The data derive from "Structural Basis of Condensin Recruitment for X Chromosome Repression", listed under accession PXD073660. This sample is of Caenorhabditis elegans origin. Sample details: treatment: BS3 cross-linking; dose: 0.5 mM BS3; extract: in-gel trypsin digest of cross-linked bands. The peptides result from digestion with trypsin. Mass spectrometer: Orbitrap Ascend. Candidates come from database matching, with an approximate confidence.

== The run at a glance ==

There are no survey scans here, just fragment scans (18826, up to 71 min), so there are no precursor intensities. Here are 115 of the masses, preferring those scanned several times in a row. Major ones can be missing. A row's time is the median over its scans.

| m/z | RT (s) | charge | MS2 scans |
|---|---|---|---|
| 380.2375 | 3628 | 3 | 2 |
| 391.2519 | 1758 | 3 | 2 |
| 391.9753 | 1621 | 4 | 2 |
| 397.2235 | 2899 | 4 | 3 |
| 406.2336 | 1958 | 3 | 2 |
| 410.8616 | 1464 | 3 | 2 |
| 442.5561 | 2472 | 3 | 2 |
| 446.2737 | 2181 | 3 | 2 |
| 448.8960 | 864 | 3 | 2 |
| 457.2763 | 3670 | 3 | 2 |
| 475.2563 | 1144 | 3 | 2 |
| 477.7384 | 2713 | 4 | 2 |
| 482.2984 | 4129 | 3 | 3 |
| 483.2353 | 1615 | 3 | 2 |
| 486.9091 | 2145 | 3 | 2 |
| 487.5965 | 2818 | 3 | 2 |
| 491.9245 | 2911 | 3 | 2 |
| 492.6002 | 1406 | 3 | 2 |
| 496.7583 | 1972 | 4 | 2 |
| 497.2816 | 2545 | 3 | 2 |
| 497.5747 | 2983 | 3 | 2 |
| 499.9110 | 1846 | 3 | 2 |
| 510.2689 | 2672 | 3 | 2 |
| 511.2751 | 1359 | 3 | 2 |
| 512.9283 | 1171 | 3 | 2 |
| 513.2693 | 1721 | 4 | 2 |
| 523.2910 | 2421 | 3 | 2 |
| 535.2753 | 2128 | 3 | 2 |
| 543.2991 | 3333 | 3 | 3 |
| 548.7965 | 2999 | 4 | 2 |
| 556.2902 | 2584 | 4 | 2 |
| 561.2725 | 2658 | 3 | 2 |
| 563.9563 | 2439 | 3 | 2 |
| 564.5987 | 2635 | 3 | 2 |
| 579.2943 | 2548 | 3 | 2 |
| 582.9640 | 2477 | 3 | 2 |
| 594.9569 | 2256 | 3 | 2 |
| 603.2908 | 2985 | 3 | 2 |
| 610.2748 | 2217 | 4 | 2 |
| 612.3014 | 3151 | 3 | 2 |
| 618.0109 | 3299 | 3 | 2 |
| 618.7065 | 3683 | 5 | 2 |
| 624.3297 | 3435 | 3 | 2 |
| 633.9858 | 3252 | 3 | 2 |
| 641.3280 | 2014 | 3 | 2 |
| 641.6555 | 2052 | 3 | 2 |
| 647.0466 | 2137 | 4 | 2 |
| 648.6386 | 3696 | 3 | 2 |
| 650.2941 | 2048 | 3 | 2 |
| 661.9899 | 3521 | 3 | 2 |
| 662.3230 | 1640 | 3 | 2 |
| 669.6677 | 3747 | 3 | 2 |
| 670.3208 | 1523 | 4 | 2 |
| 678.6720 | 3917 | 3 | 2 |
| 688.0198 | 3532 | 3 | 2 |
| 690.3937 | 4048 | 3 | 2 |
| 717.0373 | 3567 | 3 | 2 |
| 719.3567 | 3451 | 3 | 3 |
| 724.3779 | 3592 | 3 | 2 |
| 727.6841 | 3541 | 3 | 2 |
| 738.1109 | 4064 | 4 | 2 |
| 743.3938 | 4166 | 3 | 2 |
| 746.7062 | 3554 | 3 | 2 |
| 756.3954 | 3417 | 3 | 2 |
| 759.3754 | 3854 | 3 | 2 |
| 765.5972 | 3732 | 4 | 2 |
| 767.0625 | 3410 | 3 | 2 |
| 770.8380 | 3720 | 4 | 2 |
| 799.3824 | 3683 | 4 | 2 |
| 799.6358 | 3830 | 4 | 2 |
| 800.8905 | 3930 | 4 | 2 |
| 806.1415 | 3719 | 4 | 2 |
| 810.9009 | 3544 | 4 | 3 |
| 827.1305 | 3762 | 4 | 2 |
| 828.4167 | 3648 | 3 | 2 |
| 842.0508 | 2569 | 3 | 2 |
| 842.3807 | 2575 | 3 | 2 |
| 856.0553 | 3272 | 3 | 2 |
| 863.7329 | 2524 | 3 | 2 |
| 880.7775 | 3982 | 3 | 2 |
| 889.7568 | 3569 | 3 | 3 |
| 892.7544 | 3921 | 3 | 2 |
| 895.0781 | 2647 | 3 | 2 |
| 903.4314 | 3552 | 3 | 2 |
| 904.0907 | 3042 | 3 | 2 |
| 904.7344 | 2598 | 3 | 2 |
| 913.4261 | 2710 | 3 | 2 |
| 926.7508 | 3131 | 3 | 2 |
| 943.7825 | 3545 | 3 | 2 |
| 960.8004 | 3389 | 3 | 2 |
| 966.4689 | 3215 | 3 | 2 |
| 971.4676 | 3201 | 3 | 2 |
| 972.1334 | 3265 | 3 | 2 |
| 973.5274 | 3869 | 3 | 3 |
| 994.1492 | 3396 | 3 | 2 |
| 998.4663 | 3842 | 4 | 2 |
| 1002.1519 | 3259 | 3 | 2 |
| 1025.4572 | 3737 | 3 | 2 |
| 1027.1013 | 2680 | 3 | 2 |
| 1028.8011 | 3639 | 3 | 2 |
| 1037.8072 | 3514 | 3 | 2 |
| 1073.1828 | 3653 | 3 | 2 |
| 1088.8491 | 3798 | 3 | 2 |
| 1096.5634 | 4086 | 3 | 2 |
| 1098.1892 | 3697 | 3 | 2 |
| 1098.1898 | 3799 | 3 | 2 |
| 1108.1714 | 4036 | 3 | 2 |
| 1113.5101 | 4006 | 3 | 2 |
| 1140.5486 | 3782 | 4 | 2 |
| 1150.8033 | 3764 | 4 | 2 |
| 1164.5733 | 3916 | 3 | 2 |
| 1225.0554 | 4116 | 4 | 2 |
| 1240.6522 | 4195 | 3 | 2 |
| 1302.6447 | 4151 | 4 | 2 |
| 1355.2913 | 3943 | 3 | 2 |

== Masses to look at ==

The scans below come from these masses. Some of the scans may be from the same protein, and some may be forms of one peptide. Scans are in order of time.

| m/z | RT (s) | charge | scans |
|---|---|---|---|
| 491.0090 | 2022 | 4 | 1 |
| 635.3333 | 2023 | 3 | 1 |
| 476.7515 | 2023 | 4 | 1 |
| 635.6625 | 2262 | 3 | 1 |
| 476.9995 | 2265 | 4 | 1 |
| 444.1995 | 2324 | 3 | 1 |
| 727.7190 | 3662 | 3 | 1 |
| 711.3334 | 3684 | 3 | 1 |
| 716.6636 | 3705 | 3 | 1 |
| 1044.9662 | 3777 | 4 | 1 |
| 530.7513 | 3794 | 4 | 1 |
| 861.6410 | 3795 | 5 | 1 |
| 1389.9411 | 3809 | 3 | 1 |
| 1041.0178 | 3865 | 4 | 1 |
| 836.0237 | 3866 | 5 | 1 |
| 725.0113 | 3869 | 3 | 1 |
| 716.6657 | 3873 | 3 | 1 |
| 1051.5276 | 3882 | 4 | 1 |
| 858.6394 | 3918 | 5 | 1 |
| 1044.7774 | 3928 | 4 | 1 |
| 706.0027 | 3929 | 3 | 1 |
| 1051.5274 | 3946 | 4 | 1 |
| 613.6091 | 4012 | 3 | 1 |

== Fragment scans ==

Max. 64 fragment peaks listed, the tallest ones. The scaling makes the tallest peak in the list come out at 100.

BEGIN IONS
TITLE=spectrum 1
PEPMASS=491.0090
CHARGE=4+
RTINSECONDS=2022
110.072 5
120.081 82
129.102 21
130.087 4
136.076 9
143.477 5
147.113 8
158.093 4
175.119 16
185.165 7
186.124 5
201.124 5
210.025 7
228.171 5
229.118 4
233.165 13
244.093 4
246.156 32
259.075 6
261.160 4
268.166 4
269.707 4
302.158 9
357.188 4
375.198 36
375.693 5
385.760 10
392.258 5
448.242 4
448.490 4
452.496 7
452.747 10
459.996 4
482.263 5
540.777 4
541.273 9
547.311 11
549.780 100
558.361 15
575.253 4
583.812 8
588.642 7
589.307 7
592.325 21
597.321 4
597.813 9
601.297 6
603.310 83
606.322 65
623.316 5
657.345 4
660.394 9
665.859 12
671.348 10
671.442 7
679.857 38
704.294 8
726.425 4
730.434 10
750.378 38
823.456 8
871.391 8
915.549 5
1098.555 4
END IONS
Identified fragments:
  549.780 b9(2+)
  603.310 y5
  120.081 F immonium
  606.322 b10(2+)
  750.378 y6
  679.857 b11(2+)
  375.198 y3
  246.156 y2
  175.119 y1
  233.165 int(LF-28)
  671.348 b11-17(2+)
  597.813 b10-17(2+)
  302.158 y5(2+)
  541.273 b9-17(2+)
  375.693 y6(2+)
  201.124 int(DL-28)
  228.171 b2
  357.188 y3-18
  261.160 int(LF)
  158.093 y1-17
  1098.555 b9
  597.321 b10-18(2+)
  229.118 int(DL)
  244.093 int(QD)
  726.425 b6
  540.777 b9-18(2+)
Rank 1: VKNQK[Carbamidomethyl]AEQDLFIDEAR - 0.20; else [Carbamidomethyl]-VKNQKAEQDLFIDEAR - 0.10; else VK[Carbamidomethyl]NQKAEQDLFIDEAR - 0.05
Same sequence; the site is what is uncertain.

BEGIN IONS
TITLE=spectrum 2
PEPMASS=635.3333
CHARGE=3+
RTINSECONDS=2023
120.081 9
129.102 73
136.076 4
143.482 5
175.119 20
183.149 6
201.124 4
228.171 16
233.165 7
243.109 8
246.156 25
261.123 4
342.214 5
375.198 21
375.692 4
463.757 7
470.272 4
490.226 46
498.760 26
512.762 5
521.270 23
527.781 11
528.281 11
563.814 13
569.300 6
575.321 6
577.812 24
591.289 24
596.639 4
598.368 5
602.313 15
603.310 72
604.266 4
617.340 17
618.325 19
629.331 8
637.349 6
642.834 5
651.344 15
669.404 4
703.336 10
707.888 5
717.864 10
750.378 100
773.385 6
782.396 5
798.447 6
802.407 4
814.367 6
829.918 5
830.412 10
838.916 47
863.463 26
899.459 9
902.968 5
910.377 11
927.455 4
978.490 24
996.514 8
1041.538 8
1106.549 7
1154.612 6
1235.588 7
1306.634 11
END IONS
Identified fragments:
  750.378 y6
  603.310 y5
  838.916 y14(2+)
  490.226 y4
  863.463 y7
  246.156 y2
  577.812 b10(2+)
  978.490 y8
  521.270 b9(2+)
  375.198 y3
  175.119 y1
  228.171 b2
  651.344 b11(2+)
  602.313 y15(3+)
  1306.634 y11
  717.864 y12(2+)
  120.081 F immonium
  629.331 parent-18(3+)
  243.109 int(NQ)
  1041.538 b9
  1235.588 y10
  463.757 b8(2+)
  1106.549 y9
  1154.612 b10
  798.447 b7
  773.385 y13-17(2+)
  569.300 b10-17(2+)
  902.968 y15(2+)
  829.918 b14(2+)
  642.834 b11-17(2+)
  342.214 b3
  707.888 b12(2+)
  598.368 b5
  470.272 b4
  669.404 b6
  375.692 y6(2+)
Rank 1: VKNQKAEQDLFIDEAR - 0.99

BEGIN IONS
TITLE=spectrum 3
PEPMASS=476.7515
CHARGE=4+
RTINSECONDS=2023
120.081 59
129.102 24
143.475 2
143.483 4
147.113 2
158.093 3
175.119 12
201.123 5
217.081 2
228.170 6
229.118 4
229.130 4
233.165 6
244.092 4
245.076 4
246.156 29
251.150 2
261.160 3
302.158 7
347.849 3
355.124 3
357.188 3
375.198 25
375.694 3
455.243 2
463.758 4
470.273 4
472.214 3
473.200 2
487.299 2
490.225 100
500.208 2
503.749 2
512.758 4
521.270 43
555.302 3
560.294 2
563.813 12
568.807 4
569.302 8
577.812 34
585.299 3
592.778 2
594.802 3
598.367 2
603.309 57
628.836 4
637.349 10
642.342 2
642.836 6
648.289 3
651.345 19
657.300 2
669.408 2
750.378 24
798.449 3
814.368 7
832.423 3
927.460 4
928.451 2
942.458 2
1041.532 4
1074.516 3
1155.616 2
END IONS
The same neutral mass as scan 2, at another charge and at about the same time. Recurring here: that scan's b11(2+), y1, y2, y3, y4, y5, y6 and y6(2+).
Identified fragments:
  490.225 y4
  120.081 F immonium
  603.309 y5
  521.270 b9(2+)
  577.812 b10(2+)
  246.156 y2
  375.198 y3
  750.378 y6
  651.345 b11(2+)
  175.119 y1
  569.302 b10-17(2+)
  302.158 y5(2+)
  642.836 b11-17(2+)
  228.170 b2
  233.165 int(LF-28)
  201.123 int(DL-28)
  244.092 int(QD)
  229.118 int(DL)
  463.758 b8(2+)
  229.130 y2-17
  512.758 b9-17(2+)
  568.807 b10-18(2+)
  470.273 b4
  1041.532 b9
  245.076 int(DE)
  158.093 y1-17
  472.214 y4-18
  347.849 b9(3+)
  585.299 y5-18
  798.449 b7
  261.160 int(LF)
  357.188 y3-18
  375.694 y6(2+)
  669.408 b6
  473.200 y4-17
  217.081 int(DE-28)
  598.367 b5
  642.342 b11-18(2+)
  455.243 b8-17(2+)
Rank 1: VKNQKAEQDLFIDEAR - 0.98

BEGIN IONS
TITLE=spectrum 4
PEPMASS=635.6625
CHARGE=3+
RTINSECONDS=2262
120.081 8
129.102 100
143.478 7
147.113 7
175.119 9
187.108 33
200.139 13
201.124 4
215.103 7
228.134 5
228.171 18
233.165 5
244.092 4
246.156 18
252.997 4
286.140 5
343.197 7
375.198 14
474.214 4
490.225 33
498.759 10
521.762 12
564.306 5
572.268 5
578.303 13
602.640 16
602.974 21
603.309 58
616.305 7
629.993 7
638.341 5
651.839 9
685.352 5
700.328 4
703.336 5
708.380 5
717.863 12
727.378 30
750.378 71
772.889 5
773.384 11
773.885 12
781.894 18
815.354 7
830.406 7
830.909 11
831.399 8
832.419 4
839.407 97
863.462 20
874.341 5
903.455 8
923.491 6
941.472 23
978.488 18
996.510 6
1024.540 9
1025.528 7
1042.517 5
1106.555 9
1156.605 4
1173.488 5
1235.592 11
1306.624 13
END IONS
Against scan 2, the neutral mass is about 0.99 Da heavier. The peaks in common include that scan's y5, y6, y7, y8, y9, y10, y11 and y12(2+). Shifted by that mass, divided by the ion's charge: scan 2's b3 to 343.197, b9 to 1042.517, b9(2+) to 521.762, b10(2+) to 578.303, b11(2+) to 651.839.
Identified fragments:
  839.407 y14(2+)
  750.378 y6
  603.309 y5
  490.225 y4
  602.974 y15(3+) isotope
  863.462 y7
  246.156 y2
  781.894 y13(2+)
  228.171 b2
  978.488 y8
  602.640 y15(3+)
  375.198 y3
  578.303 b10(2+)
  1306.624 y11
  200.139 int(KA)
  773.885 y13-17(2+) isotope
  717.863 y12(2+)
  521.762 b9(2+)
  773.384 y13-17(2+)
  1235.592 y10
  1106.555 y9
  651.839 b11(2+)
  175.119 y1
  120.081 F immonium
  903.455 y15(2+)
  343.197 b3
  772.889 y13-18(2+)
  708.380 b12(2+)
  1042.517 b9
  244.092 int(N[Deamidated]Q)
Rank 1: VKN[Deamidated]QKAEQDLFIDEAR - 0.99

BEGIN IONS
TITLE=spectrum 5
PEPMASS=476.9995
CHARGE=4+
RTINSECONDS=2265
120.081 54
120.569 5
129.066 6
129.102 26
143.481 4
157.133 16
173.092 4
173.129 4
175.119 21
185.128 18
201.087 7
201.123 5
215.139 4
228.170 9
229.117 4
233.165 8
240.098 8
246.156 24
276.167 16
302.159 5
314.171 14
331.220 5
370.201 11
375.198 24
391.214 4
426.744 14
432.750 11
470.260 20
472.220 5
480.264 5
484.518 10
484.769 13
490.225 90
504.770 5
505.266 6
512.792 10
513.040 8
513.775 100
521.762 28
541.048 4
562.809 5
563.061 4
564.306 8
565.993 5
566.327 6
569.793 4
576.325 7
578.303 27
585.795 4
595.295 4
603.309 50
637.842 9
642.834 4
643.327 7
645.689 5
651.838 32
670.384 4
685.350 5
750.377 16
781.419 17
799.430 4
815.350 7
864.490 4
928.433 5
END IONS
Same neutral mass as scan 4, at another charge and at about the same time. Shared peaks include scan 4's b10(2+), b11(2+), y1, y2, y3, y4, y5 and y6.
Identified fragments:
  490.225 y4
  120.081 F immonium
  603.309 y5
  651.838 b11(2+)
  521.762 b9(2+)
  578.303 b10(2+)
  375.198 y3
  246.156 y2
  175.119 y1
  781.419 b7-18
  750.377 y6
  228.170 b2
  201.087 int(AE)
  643.327 b11-17(2+)
  201.123 int(DL-28)
  472.220 y4-18
  302.159 y5(2+)
  670.384 b6
  173.092 int(AE-28)
  799.430 b7
  569.793 b10-17(2+)
  229.117 int(DL)
  642.834 b11-18(2+)
  391.214 b7-18(2+)
Rank 1: VKN[Deamidated]QKAEQDLFIDEAR - 0.65; else VKNQ[Deamidated]KAEQDLFIDEAR - 0.30
Same sequence; the site is what is uncertain.

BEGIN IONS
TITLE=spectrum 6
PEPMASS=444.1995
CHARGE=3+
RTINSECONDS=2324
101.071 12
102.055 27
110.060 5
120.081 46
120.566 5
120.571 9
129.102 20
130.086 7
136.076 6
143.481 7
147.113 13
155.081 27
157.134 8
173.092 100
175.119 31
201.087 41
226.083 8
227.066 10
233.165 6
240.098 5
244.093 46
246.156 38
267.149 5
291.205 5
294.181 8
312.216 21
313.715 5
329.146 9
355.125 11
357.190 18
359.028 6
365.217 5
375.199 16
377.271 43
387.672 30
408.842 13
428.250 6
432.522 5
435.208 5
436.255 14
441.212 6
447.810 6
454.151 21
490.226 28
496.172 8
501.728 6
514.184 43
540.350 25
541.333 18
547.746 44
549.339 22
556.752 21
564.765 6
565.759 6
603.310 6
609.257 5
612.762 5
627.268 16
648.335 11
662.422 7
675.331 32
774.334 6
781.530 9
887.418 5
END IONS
Against scan 3, this peptide measures about 573.40 Da lighter. The peaks in common include scan 3's y1, y2 and y3.
Identified fragments:
  173.092 a2
  244.093 int(QD)
  120.081 F immonium
  514.184 y4
  201.087 b2
  246.156 y2
  175.119 y1
  387.672 y6(2+)
  102.055 E immonium
  556.752 y9-18(2+)
  357.190 y3-18
  375.199 y3
  627.268 y5
  101.071 Q immonium
  329.146 b3
  496.172 y4-18
  501.728 y8(2+)
  774.334 y6
  565.759 y9(2+)
  887.418 y7
  435.208 y7-18(2+)
  609.257 y5-18
Rank 1: AEQDLFIDEAR, carrying an aluminium ion in place of three protons (+23.958 Da) at an undetermined site - 0.90

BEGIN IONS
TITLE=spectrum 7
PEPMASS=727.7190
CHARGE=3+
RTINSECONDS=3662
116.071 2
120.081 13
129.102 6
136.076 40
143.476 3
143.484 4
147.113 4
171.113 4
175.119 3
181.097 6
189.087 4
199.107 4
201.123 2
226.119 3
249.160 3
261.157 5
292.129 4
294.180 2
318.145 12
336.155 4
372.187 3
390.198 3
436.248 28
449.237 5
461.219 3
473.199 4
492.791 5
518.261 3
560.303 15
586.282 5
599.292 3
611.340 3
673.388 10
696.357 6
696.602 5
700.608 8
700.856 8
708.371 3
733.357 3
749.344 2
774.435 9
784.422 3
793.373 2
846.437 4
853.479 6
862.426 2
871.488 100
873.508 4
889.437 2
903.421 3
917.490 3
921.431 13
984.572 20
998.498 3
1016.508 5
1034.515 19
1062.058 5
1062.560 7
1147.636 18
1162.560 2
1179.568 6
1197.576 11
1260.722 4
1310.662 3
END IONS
Identified fragments:
  871.488 y8
  136.076 Y immonium
  436.248 y8(2+)
  984.572 y9
  1034.515 b9
  1147.636 y10
  560.303 y5
  120.081 F immonium
  921.431 b8
  318.145 b3-18
  1197.576 b10
  673.388 y6
  774.435 y7
  181.097 int(PT-18)
  1179.568 b10-18
  129.102 y1-18
  853.479 y8-18
  449.237 b4
  261.157 y2
  492.791 y9(2+)
  1016.508 b9-18
  336.155 b3
  189.087 b2
  199.107 int(PT)
  1260.722 y11
  171.113 int(LG)
  147.113 y1
  473.199 int(SEQQ)
  1310.662 b11
  390.198 y3
  518.261 b5-18
  903.421 b8-18
  372.187 y3-18
  611.340 int(PTLGIE)
  793.373 b7
  201.123 int(LS)
Rank 1: STFLSEQQLYLPTLGIENK - 0.99

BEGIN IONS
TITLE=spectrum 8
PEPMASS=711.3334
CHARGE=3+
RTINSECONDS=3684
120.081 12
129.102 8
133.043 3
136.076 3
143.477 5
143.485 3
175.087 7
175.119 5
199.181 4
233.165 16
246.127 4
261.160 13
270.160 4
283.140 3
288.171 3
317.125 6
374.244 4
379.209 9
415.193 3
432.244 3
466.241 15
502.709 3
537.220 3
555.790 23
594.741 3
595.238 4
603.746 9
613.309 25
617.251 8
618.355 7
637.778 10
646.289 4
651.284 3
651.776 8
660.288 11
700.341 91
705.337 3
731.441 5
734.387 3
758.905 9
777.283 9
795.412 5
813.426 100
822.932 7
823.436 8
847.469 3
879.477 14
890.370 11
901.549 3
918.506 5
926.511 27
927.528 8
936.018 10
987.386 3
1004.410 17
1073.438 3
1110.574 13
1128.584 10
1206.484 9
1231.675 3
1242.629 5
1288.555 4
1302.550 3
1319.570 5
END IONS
Identified fragments:
  813.426 y7
  700.341 y6
  926.511 y8
  613.309 y5
  555.790 y9-18(2+)
  1004.410 b9
  466.241 y4
  1110.574 y9-18
  120.081 F immonium
  890.370 b8
  660.288 b11(2+)
  1128.584 y9
  777.283 b7
  1206.484 b10
  379.209 y3
  603.746 b10(2+)
  617.251 b6
  651.776 b11-17(2+)
  317.125 int(NW[Oxidation])
  1319.570 b11
  1242.629 y10
  175.119 y1
  795.412 y7-18
  595.238 b10-17(2+)
  1302.550 b11-17
  133.043 C(cam) immonium
  705.337 parent-18(3+)
  283.140 b3-17
  651.284 b11-18(2+)
  987.386 b9-17
  502.709 b9(2+)
  415.193 b4
  594.741 b10-18(2+)
Rank 1: GNKDSDC[Carbamidomethyl]LNW[Oxidation]LLSFSGFR - 0.90

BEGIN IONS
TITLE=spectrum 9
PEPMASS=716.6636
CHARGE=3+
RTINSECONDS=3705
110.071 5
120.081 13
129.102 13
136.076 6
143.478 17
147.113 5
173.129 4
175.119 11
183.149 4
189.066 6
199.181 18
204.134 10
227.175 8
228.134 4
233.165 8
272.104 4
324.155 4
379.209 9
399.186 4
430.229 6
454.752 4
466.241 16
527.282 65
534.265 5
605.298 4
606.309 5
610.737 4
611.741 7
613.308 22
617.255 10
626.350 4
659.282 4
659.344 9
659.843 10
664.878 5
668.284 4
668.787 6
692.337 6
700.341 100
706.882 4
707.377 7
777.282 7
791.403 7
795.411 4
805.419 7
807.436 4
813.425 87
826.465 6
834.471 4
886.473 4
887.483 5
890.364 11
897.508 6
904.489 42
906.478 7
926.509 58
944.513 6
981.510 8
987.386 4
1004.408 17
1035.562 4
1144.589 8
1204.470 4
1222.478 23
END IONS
Relative to scan 8, the neutral mass is about 15.99 Da heavier. Shared peaks include that scan's b9, y1, y3, y4, y5, y6, y7 and y8. Shifted by that mass, divided by the ion's charge: scan 8's b10 to 1222.478, b10(2+) to 611.741, b11(2+) to 668.284.
Identified fragments:
  700.341 y6
  813.425 y7
  926.509 y8
  1222.478 b10
  613.308 y5
  199.181 int(LL-28)
  1004.408 b9
  466.241 y4
  120.081 F immonium
  175.119 y1
  890.364 b8
  617.255 b6
  379.209 y3
  227.175 int(LL)
  611.741 b10(2+)
  777.282 b7
  668.787 b11(2+) isotope
  228.134 int(LN)
  659.282 b11-18(2+)
  987.386 b9-17
  1204.470 b10-18
  795.411 y7-18
  668.284 b11(2+)
  454.752 y8-18(2+)
Rank 1: GNKDSDC[Carbamidomethyl]LNW[Dioxidation]LLSFSGFR - 0.90

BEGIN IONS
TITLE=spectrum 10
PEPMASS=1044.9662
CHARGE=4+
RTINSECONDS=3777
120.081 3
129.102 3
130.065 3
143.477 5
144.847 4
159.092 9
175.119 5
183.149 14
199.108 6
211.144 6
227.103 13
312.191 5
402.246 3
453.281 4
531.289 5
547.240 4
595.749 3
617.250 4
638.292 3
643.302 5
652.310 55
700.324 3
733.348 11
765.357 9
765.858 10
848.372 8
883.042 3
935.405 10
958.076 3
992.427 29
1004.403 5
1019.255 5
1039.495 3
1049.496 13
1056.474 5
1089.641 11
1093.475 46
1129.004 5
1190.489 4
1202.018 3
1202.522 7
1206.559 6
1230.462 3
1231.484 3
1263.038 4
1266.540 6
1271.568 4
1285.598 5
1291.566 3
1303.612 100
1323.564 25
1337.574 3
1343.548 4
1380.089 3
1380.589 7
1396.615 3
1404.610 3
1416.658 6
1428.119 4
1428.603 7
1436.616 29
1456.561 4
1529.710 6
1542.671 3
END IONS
Against scan 8, the neutral mass is about 2044.86 Da heavier. Shared peaks include scan 8's b6, b9 and y1.
Identified fragments:
  1303.612 y12
  652.310 y12(2+)
  1093.475 y10
  992.427 y9
  183.149 int(PI-28)
  227.103 int(PE)
  1049.496 b18(2+)
  733.348 y6
  935.405 y8
  765.858 y14(2+) isotope
  765.357 y14(2+)
  159.092 W immonium
  848.372 y7
  1428.603 b24-18(2+)
  1529.710 y14
  1206.559 y11
  211.144 int(PI)
  199.108 int(PE-28)
  1416.658 b12
  531.289 y4
  1004.403 b9
  643.302 y12-18(2+)
  1285.598 y12-18
  175.119 y1
  312.191 int(PIT)
  547.240 y10(2+)
  1190.489 b10
  617.250 b6
  700.324 b12-17(2+)
  402.246 y3
  595.749 b10(2+)
  120.081 F immonium
  1337.574 y23(2+)
Rank 1: GNKDSDC[Carbamidomethyl]LNWLLSFSGFRC[Carbamidomethyl]M[Oxidation]ENPEPITGSDSDENLR - 0.90

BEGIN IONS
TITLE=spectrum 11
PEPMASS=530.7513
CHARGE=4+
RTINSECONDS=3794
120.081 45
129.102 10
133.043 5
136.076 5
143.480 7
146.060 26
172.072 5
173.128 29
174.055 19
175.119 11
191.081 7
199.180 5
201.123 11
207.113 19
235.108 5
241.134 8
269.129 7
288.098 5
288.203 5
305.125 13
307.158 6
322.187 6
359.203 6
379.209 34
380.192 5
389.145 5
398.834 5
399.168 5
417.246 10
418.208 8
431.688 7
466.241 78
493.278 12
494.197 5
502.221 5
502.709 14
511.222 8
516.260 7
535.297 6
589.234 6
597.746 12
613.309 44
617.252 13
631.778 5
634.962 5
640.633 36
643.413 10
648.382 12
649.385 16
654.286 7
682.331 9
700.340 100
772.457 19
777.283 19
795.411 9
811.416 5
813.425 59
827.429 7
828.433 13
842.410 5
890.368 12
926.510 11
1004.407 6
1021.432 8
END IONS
Compared with scan 8, the neutral mass is about 12.00 Da lighter. Recurring here: scan 8's b9(2+), y1, y3, y4, y5, y6, y7 and y8. Shifted by that mass, divided by the ion's charge: that scan's b10(2+) to 597.746, b11(2+) to 654.286.
Identified fragments:
  700.340 y6
  466.241 y4
  813.425 y7
  120.081 F immonium
  613.309 y5
  379.209 y3
  173.128 int(LS-28)
  207.113 int(SF-28)
  777.283 b7
  502.709 b9(2+)
  617.252 b6
  305.125 int(NW[Trp->Kynurenin])
  597.746 b10(2+)
  890.368 b8
  201.123 int(LS)
  175.119 y1
  926.510 y8
  682.331 y6-18
  795.411 y7-18
  418.208 int(LNW[Trp->Kynurenin])
  654.286 b11(2+)
  307.158 y5(2+)
  1004.407 b9
  322.187 y2
  589.234 b10-17(2+)
  389.145 b7(2+)
  133.043 C(cam) immonium
  502.221 b5
  235.108 int(SF)
  494.197 b9-17(2+)
  172.072 b2
Rank 1: GNKDSDC[Carbamidomethyl]LNW[Trp->Kynurenin]LLSFSGFR - 0.90

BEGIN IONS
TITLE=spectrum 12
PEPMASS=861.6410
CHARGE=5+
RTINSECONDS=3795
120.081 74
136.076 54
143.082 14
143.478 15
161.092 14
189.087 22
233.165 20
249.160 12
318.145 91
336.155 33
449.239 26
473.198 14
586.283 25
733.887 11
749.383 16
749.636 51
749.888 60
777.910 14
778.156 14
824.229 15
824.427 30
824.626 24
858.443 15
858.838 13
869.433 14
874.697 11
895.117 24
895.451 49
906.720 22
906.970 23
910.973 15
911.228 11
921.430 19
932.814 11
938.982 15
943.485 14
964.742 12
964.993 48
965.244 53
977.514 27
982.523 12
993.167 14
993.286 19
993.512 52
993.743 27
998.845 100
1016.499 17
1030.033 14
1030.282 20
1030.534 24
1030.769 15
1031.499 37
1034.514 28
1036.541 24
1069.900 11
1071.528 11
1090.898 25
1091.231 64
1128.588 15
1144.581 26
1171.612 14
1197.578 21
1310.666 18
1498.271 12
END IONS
Against scan 7, this peptide measures about 2123.03 Da heavier. The peaks in common include that scan's b2, b3, b4, b8, b9, b10 and b11.
Identified fragments:
  998.845 y27(3+)
  318.145 b3-18
  120.081 F immonium
  1091.231 y29(3+) isotope
  136.076 Y immonium
  895.451 y24(3+) isotope
  1031.499 y9
  336.155 b3
  1034.514 b9
  449.239 b4
  1144.581 y10
  1090.898 y29(3+)
  1036.541 y28(3+)
  895.117 y24(3+)
  189.087 b2
  1197.578 b10
  921.430 b8
  1310.666 b11
  1128.588 y30(3+)
  161.092 a2
  473.198 int(SEQQ)
  1071.528 y19(2+)
  932.814 y25(3+)
Rank 1: STFLSEQQLYLPTLGIENKPHVAFEM[Oxidation]GLLGNSGM[Oxidation]FFKK - 0.90

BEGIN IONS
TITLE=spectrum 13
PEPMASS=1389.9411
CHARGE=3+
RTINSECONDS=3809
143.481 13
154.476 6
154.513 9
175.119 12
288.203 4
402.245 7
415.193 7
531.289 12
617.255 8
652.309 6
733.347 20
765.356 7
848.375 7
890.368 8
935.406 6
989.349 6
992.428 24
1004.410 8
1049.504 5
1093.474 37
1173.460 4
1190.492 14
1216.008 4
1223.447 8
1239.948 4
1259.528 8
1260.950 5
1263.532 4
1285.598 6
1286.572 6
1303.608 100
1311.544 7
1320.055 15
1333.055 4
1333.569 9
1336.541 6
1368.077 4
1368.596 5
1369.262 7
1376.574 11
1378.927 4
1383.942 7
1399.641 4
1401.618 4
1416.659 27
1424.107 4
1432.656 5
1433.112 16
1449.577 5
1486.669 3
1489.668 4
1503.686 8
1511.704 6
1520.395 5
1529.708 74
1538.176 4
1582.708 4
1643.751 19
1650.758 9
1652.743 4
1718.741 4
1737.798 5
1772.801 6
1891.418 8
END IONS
Against scan 10, this peptide measures about 9.03 Da lighter. The peaks in common include that scan's y7, y8, y9, y10, y12, y12(2+), y14 and y14(2+). Shifted by that mass, divided by the ion's charge: scan 10's y23(2+) to 1333.055.
Identified fragments:
  1303.608 y12
  1529.708 y14
  1093.474 y10
  1416.659 b12
  992.428 y9
  733.347 y6
  1643.751 y15
  1433.112 b24(2+)
  1320.055 b22(2+)
  1190.492 b10
  531.289 y4
  175.119 y1
  1376.574 y24(2+)
  1650.758 b14
  1004.410 b9
  890.368 b8
  1259.528 y22(2+)
  617.255 b6
  1503.686 b13
  402.245 y3
  415.193 b4
  1383.942 parent-18(3+)
  848.375 y7
  1311.544 b22-17(2+)
  765.356 y14(2+)
  935.406 y8
  1285.598 y12-18
  652.309 y12(2+)
  1511.704 y14-18
  1772.801 y16
  1432.656 y13
  1049.504 b18(2+)
  1368.596 parent-64(3+)
  1737.798 b15
  1368.077 y24-17(2+)
  288.203 y2
  1173.460 b10-17
  1216.008 y21(2+)
  1489.668 y26(2+)
  1333.055 y23(2+)
  1582.708 y27(2+)
  1538.176 b26(2+)
  1399.641 b12-17
  1424.107 b24-18(2+)
  1486.669 b13-17
Rank 1: GNKDSDC[Carbamidomethyl]LNWLLSFSGFRC[Trioxidation]M[Oxidation]ENPEPITGSDSDENLR - 0.85

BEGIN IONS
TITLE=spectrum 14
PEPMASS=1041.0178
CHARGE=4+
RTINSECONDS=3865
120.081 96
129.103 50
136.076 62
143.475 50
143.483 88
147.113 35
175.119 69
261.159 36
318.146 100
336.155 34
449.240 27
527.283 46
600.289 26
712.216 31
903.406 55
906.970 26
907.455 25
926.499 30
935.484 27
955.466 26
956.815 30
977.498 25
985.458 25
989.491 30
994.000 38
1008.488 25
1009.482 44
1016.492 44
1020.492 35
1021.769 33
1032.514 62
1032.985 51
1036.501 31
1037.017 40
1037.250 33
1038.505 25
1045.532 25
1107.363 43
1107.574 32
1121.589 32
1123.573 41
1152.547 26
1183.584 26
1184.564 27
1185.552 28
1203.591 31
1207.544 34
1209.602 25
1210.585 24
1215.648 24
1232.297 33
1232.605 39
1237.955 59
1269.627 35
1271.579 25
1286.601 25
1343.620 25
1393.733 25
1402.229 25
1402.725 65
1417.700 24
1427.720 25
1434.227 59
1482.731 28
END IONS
Identified fragments:
  318.146 b3-18
  120.081 F immonium
  136.076 Y immonium
  903.406 y8
  129.103 y1-18
  1016.492 y9
  1123.573 y30(3+)
  994.000 y35(4+)
  147.113 y1
  336.155 b3
  1185.552 y21(2+)
  449.240 b4
  1417.700 y26-17(2+)
Rank 1: STFLSEQQLYLPTLGIEN[Deamidated]KPHVAFEMGLLGNSGM[Oxidation]FFK - 0.35; else STFLSEQ[Deamidated]QLYLPTLGIENKPHVAFEMGLLGNSGM[Oxidation]FFK - 0.05; else STFLSEQQ[Deamidated]LYLPTLGIENKPHVAFEMGLLGNSGM[Oxidation]FFK - 0.05
Same sequence; the site is what is uncertain.

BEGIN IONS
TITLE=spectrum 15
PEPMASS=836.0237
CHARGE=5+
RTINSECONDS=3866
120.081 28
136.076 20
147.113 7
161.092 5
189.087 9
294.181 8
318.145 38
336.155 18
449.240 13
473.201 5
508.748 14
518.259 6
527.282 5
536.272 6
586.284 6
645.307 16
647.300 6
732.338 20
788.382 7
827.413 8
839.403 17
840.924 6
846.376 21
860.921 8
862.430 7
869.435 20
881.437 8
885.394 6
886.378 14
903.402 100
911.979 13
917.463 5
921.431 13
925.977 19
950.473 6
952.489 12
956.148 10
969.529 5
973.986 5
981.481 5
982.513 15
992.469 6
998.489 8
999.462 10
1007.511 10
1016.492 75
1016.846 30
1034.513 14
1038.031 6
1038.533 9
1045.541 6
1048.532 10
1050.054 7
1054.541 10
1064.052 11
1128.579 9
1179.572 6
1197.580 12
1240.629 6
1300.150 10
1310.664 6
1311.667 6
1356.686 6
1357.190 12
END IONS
Relative to scan 12, the neutral mass is about 128.09 Da lighter. Recurring here: that scan's b2, b3, b4, b8, b9, b10 and b11. Shifted by that mass, divided by the ion's charge: scan 12's y9 to 903.402 (y8 here), y10 to 1016.492 (y9 here), y27(3+) to 956.148 (y26(3+) here).
Identified fragments:
  903.402 y8
  1016.492 y9
  318.145 b3-18
  120.081 F immonium
  846.376 y7
  732.338 y6
  136.076 Y immonium
  336.155 b3
  839.403 y8-64
  645.307 y5
  886.378 y8-17
  1034.513 b9
  508.748 y9(2+)
  449.240 b4
  921.431 b8
  1197.580 b10
  952.489 y9-64
  956.148 y26(3+)
  999.462 y9-17
  189.087 b2
  1128.579 y30(3+)
  294.181 y2
  147.113 y1
  885.394 y8-18
  518.259 b5-18
  1311.667 b11 isotope
  1179.572 b10-18
  1310.664 b11
  647.300 b6-18
  536.272 b5
  473.201 int(SEQQ)
  161.092 a2
Rank 1: STFLSEQQLYLPTLGIENKPHVAFEM[Oxidation]GLLGNSGM[Oxidation]FFK - 0.90

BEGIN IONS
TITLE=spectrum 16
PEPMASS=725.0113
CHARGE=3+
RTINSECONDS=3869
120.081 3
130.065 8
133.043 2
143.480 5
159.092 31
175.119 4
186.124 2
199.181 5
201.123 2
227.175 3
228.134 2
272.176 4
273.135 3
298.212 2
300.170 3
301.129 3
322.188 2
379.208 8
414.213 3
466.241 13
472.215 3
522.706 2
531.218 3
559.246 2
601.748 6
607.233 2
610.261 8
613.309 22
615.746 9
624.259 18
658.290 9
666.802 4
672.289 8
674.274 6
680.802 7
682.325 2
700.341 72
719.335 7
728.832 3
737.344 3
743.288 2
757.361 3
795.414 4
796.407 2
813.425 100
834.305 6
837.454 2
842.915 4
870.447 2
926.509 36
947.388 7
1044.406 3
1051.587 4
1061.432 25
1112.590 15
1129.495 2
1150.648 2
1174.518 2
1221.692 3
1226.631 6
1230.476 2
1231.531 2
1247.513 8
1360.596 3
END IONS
Identified fragments:
  813.425 y7
  700.341 y6
  926.509 y8
  159.092 W immonium
  1061.432 b9
  613.309 y5
  624.259 b10(2+)
  1112.590 y9
  466.241 y4
  615.746 b10-17(2+)
  1247.513 b10
  379.208 y3
  672.289 b11-17(2+)
  947.388 b8
  719.335 parent-17(3+)
  680.802 b11(2+)
  834.305 b7
  1226.631 y10
  674.274 b6
  199.181 int(LL-28)
  795.414 y7-18
  175.119 y1
  301.129 int(NW)
  273.135 int(NW-28)
  1360.596 b11
  1044.406 b9-17
  531.218 b9(2+)
  300.170 b3
  414.213 int(LNW)
  472.215 b4
  227.175 int(LL)
  120.081 F immonium
  737.344 b12(2+)
  728.832 b12-17(2+)
  1230.476 b10-17
  522.706 b9-17(2+)
  322.188 y2
  201.123 int(LS)
  228.134 int(LN)
  682.325 y6-18
  133.043 C(cam) immonium
  559.246 b5
Rank 1: GNKD[Carbamidomethyl]SDC[Carbamidomethyl]LNWLLSFSGFR - 0.40; else GNK[Carbamidomethyl]DSDC[Carbamidomethyl]LNWLLSFSGFR - 0.25
Same sequence; the site is what is uncertain.

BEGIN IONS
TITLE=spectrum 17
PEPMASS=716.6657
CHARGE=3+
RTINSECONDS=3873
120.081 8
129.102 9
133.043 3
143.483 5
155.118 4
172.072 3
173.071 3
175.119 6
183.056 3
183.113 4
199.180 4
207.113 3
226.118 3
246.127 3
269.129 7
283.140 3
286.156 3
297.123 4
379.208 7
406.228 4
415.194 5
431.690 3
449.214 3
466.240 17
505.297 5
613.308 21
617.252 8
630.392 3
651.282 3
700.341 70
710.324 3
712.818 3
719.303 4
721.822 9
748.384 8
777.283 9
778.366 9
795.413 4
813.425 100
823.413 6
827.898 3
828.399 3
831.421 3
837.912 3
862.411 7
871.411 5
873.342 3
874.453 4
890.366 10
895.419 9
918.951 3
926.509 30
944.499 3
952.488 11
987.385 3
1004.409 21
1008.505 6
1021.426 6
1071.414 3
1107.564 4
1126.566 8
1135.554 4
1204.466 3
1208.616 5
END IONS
Same precursor as scan 9, but 3 min later. Recurring here: scan 9's b9, y1, y3, y4, y5, y6, y7 and y8.
Identified fragments:
  813.425 y7
  700.341 y6
  926.509 y8
  1004.409 b9
  613.308 y5
  466.240 y4
  890.366 b8
  777.283 b7
  617.252 b6
  1126.566 y9-18
  120.081 F immonium
  379.208 y3
  175.119 y1
  415.194 b4
  795.413 y7-18
  133.043 C(cam) immonium
  1204.466 b10-18
  873.342 b8-17
  283.140 b3-17
  987.385 b9-17
  449.214 y4-17
  172.072 b2
Rank 1: GNKDSDC[Carbamidomethyl]LNW[Dioxidation]LLSFSGFR - 0.90

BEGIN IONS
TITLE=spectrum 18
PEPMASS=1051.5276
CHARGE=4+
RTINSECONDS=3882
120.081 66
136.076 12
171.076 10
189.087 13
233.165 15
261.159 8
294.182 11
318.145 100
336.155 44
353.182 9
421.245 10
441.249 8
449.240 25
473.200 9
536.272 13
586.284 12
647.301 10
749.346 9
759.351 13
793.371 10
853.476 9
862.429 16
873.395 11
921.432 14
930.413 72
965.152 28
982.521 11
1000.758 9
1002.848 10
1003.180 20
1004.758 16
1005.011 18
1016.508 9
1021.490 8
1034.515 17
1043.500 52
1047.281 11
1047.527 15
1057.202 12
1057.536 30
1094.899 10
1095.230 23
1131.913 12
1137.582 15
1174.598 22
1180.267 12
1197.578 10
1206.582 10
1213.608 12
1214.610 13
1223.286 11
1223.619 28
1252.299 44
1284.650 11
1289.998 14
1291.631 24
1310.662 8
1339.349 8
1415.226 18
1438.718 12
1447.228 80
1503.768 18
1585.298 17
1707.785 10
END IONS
Identified fragments: no ion series assigned
Rank 1: none found

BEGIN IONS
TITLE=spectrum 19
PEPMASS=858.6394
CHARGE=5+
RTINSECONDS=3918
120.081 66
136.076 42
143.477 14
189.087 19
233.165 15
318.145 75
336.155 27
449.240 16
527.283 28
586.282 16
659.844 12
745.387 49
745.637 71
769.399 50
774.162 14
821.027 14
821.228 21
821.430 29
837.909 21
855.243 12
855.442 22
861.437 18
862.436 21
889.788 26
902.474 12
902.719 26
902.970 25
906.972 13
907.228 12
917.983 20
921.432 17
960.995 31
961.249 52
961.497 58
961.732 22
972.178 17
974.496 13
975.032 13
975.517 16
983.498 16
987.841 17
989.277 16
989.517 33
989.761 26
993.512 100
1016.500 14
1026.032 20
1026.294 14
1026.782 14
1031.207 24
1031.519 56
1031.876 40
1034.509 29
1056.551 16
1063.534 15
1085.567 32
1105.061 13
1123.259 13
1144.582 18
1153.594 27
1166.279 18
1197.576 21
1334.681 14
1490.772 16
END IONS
Relative to scan 12, this peptide measures about 15.01 Da lighter. The peaks in common include scan 12's b2, b3, b4, b8, b9, b10 and y10. Moved by the same mass, divided by the ion's charge: scan 12's y28(3+) to 1031.519.
Identified fragments:
  318.145 b3-18
  120.081 F immonium
  961.497 y26(3+)
  1031.519 y28(3+)
  136.076 Y immonium
  1034.509 b9
  821.430 y36(5+) 2nd isotope
  336.155 b3
  855.442 parent-17(5+) isotope
  821.228 y36(5+) isotope
  1197.576 b10
  189.087 b2
  1144.582 y10
  1166.279 y31(3+)
  861.437 y15(2+)
  921.432 b8
  1490.772 b13-18
  449.240 b4
  1063.534 y19(2+)
  1016.500 b9-18
  1334.681 y24(2+)
  821.027 y36(5+)
  974.496 y8
  855.243 parent-17(5+)
Rank 1: STFLSEQQLYLPTLGIEN[Deamidated]KPHVAFEMGLLGNSGM[Oxidation]FFKK - 0.65; else STFLSEQQLYLPTLGIENKPHVAFEMGLLGNSGM[Oxidation]FFKK at M+1 - 0.05; else STFLSEQQLYLPTLGIEN[Deamidated]KPHVAFEM[Oxidation]GLLGNSGMFFKK - 0.05

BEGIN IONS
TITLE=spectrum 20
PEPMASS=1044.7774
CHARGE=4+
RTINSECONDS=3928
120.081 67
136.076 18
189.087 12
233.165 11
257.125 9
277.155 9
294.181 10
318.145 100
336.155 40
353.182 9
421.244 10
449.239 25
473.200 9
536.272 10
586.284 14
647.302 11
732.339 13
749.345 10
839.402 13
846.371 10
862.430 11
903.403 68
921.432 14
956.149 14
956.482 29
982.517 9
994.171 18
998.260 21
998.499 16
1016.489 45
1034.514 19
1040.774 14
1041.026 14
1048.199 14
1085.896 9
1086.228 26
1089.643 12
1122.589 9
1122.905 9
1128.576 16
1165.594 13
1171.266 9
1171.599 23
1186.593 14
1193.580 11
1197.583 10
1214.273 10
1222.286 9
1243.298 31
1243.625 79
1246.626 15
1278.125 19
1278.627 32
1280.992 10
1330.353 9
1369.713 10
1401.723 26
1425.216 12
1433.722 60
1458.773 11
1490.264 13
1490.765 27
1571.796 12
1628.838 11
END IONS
Same neutral mass as scan 15, at another charge. Recurring here: that scan's b9, b10, y2, y6, y8, y9, y26(3+) and y30(3+).
Identified fragments:
  318.145 b3-18
  1243.625 y33(3+) isotope
  903.403 y8
  120.081 F immonium
  1433.722 y26(2+)
  1016.489 y9
  336.155 b3
  1278.627 y23(2+) isotope
  1243.298 y33(3+)
  956.482 y26(3+) isotope
  1490.765 b13-18
  1086.228 y29(3+) isotope
  1401.723 y26-64(2+)
  449.239 b4
  1171.599 y31(3+) isotope
  1278.125 y23(2+)
  1034.514 b9
  136.076 Y immonium
  1128.576 y30(3+)
  1048.199 y28(3+)
  1186.593 y11
  921.432 b8
  956.149 y26(3+)
  839.402 y8-64
  732.339 y6
  1490.264 y27(2+)
  1425.216 y26-17(2+)
  189.087 b2
  1571.796 y28(2+)
  1628.838 b29-17(2+)
  647.302 b6-18
  294.181 y2
  1197.583 b10
  1214.273 y32(3+)
  421.244 a4
  536.272 b5
  1280.992 y34(3+)
  257.125 int(QQ)
  1171.266 y31(3+)
  277.155 y2-17
  1085.896 y29(3+)
  473.200 int(SEQQ)
  1122.589 y11-64
Rank 1: STFLSEQQLYLPTLGIENKPHVAFEM[Oxidation]GLLGNSGM[Oxidation]FFK - 0.90

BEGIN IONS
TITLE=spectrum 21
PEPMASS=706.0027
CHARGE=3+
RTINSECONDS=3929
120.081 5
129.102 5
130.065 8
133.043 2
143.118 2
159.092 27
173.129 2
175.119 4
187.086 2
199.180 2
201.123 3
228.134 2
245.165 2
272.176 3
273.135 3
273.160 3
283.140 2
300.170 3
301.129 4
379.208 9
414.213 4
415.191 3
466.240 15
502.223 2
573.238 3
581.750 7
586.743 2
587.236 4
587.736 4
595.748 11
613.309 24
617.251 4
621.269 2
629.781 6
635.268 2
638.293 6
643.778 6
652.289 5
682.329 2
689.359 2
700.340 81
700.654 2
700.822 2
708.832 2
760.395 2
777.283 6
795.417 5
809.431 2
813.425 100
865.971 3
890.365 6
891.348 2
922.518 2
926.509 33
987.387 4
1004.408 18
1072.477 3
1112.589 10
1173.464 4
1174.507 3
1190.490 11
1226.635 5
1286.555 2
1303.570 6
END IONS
Relative to scan 11, this peptide measures about 3.99 Da lighter. The peaks in common include scan 11's b9, y1, y3, y4, y5, y6, y7 and y8. Shifted by that mass, divided by the ion's charge: that scan's b10(2+) to 595.748, b11(2+) to 652.289.
Identified fragments:
  813.425 y7
  700.340 y6
  926.509 y8
  159.092 W immonium
  613.309 y5
  1004.408 b9
  466.240 y4
  1190.490 b10
  595.748 b10(2+)
  1112.589 y9
  379.208 y3
  1303.570 b11
  643.778 b11-17(2+)
  777.283 b7
  890.365 b8
  120.081 F immonium
  1226.635 y10
  652.289 b11(2+)
  795.417 y7-18
  987.387 b9-17
  1173.464 b10-17
  175.119 y1
  301.129 int(NW)
  414.213 int(LNW)
  617.251 b6
  587.736 b10-17(2+) isotope
  587.236 b10-17(2+)
  201.123 int(LS)
  273.135 int(NW-28)
  415.191 b4
  300.170 b3
  1286.555 b11-17
  502.223 b5
  228.134 int(LN)
  173.129 int(LS-28)
  283.140 b3-17
  586.743 b10-18(2+)
  682.329 y6-18
  708.832 b12(2+)
  133.043 C(cam) immonium
Rank 1: GNKDSDC[Carbamidomethyl]LNWLLSFSGFR - 0.99

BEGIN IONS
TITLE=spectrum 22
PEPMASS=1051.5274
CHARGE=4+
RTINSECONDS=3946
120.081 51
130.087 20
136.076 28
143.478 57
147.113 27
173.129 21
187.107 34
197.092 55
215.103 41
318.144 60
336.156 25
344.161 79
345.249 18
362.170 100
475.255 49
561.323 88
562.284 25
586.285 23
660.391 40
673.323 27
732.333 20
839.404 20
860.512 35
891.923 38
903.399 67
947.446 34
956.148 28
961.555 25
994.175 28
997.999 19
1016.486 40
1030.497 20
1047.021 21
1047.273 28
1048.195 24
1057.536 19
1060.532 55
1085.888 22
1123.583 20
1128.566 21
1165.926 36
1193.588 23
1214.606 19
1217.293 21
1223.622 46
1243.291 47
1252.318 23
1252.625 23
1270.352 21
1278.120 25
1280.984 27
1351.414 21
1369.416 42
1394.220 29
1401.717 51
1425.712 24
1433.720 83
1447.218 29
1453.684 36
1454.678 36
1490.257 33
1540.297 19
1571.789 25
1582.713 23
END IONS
Identified fragments: no ion series assigned
Rank 1: no confident match

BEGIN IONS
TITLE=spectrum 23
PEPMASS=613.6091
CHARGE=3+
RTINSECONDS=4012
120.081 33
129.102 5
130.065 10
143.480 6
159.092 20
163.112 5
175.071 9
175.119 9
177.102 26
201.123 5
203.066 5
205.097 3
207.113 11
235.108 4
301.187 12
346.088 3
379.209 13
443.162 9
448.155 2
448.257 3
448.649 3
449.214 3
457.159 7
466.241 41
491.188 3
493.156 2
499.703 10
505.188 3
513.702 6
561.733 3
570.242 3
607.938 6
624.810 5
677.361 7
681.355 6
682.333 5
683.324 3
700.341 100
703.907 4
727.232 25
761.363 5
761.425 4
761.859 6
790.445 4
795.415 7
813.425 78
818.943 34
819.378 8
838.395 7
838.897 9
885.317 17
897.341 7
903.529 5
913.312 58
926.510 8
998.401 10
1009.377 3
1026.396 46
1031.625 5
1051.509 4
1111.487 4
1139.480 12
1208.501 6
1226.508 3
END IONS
Identified fragments: no ion series assigned
Rank 1: no confident match

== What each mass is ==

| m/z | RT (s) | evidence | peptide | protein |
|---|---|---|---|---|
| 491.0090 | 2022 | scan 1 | VKNQK[Carbamidomethyl]AEQDLFIDEAR (only a guess) | dpy-26, if the peptide is right |
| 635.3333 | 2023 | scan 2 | VKNQKAEQDLFIDEAR | dpy-26 |
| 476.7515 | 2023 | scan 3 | VKNQKAEQDLFIDEAR | dpy-26 |
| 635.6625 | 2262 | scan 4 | VKN[Deamidated]QKAEQDLFIDEAR | dpy-26 |
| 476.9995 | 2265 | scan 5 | VKN[Deamidated]QKAEQDLFIDEAR (site uncertain) | dpy-26 |
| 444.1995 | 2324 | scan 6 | AEQDLFIDEAR, carrying an aluminium ion in place of three protons (+23.958 Da) at an undetermined site | dpy-26 |
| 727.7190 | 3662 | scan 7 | STFLSEQQLYLPTLGIENK | dpy-26 |
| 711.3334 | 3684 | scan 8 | GNKDSDC[Carbamidomethyl]LNW[Oxidation]LLSFSGFR | dpy-26 |
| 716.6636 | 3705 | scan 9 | GNKDSDC[Carbamidomethyl]LNW[Dioxidation]LLSFSGFR | dpy-26 |
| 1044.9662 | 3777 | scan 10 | GNKDSDC[Carbamidomethyl]LNWLLSFSGFRC[Carbamidomethyl]M[Oxidation]ENPEPITGSDSDENLR | dpy-26 |
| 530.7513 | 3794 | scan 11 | GNKDSDC[Carbamidomethyl]LNW[Trp->Kynurenin]LLSFSGFR | dpy-26 |
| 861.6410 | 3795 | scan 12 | STFLSEQQLYLPTLGIENKPHVAFEM[Oxidation]GLLGNSGM[Oxidation]FFKK | dpy-26 |
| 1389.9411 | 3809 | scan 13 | GNKDSDC[Carbamidomethyl]LNWLLSFSGFRC[Trioxidation]M[Oxidation]ENPEPITGSDSDENLR | dpy-26 |
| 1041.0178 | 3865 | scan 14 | STFLSEQQLYLPTLGIEN[Deamidated]KPHVAFEMGLLGNSGM[Oxidation]FFK (only a guess) | dpy-26, if the peptide is right |
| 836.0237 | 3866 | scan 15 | STFLSEQQLYLPTLGIENKPHVAFEM[Oxidation]GLLGNSGM[Oxidation]FFK | dpy-26 |
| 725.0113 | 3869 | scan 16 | GNKD[Carbamidomethyl]SDC[Carbamidomethyl]LNWLLSFSGFR (only a guess) | dpy-26, if the peptide is right |
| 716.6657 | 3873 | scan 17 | GNKDSDC[Carbamidomethyl]LNW[Dioxidation]LLSFSGFR | dpy-26 |
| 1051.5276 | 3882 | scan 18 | not assigned | - |
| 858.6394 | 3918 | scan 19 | STFLSEQQLYLPTLGIEN[Deamidated]KPHVAFEMGLLGNSGM[Oxidation]FFKK (uncertain) | dpy-26, if the peptide is right |
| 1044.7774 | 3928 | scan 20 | STFLSEQQLYLPTLGIENKPHVAFEM[Oxidation]GLLGNSGM[Oxidation]FFK | dpy-26 |
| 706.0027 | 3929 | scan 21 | GNKDSDC[Carbamidomethyl]LNWLLSFSGFR | dpy-26 |
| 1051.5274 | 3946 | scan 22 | not assigned | - |
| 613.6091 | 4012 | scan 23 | not assigned | - |

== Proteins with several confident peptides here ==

- Scans 2, 3, 4, 5, 6, 7, 8, 9, 10, 11, 12, 13, 15, 17, 20 and 21: 7 peptides of Condensin complex subunit dpy-26 (dpy-26, G5EGE9). These scans cover residues 819-856 and 866-917 of its 1263 residues. Scans 1, 14, 16 and 19 may belong here too.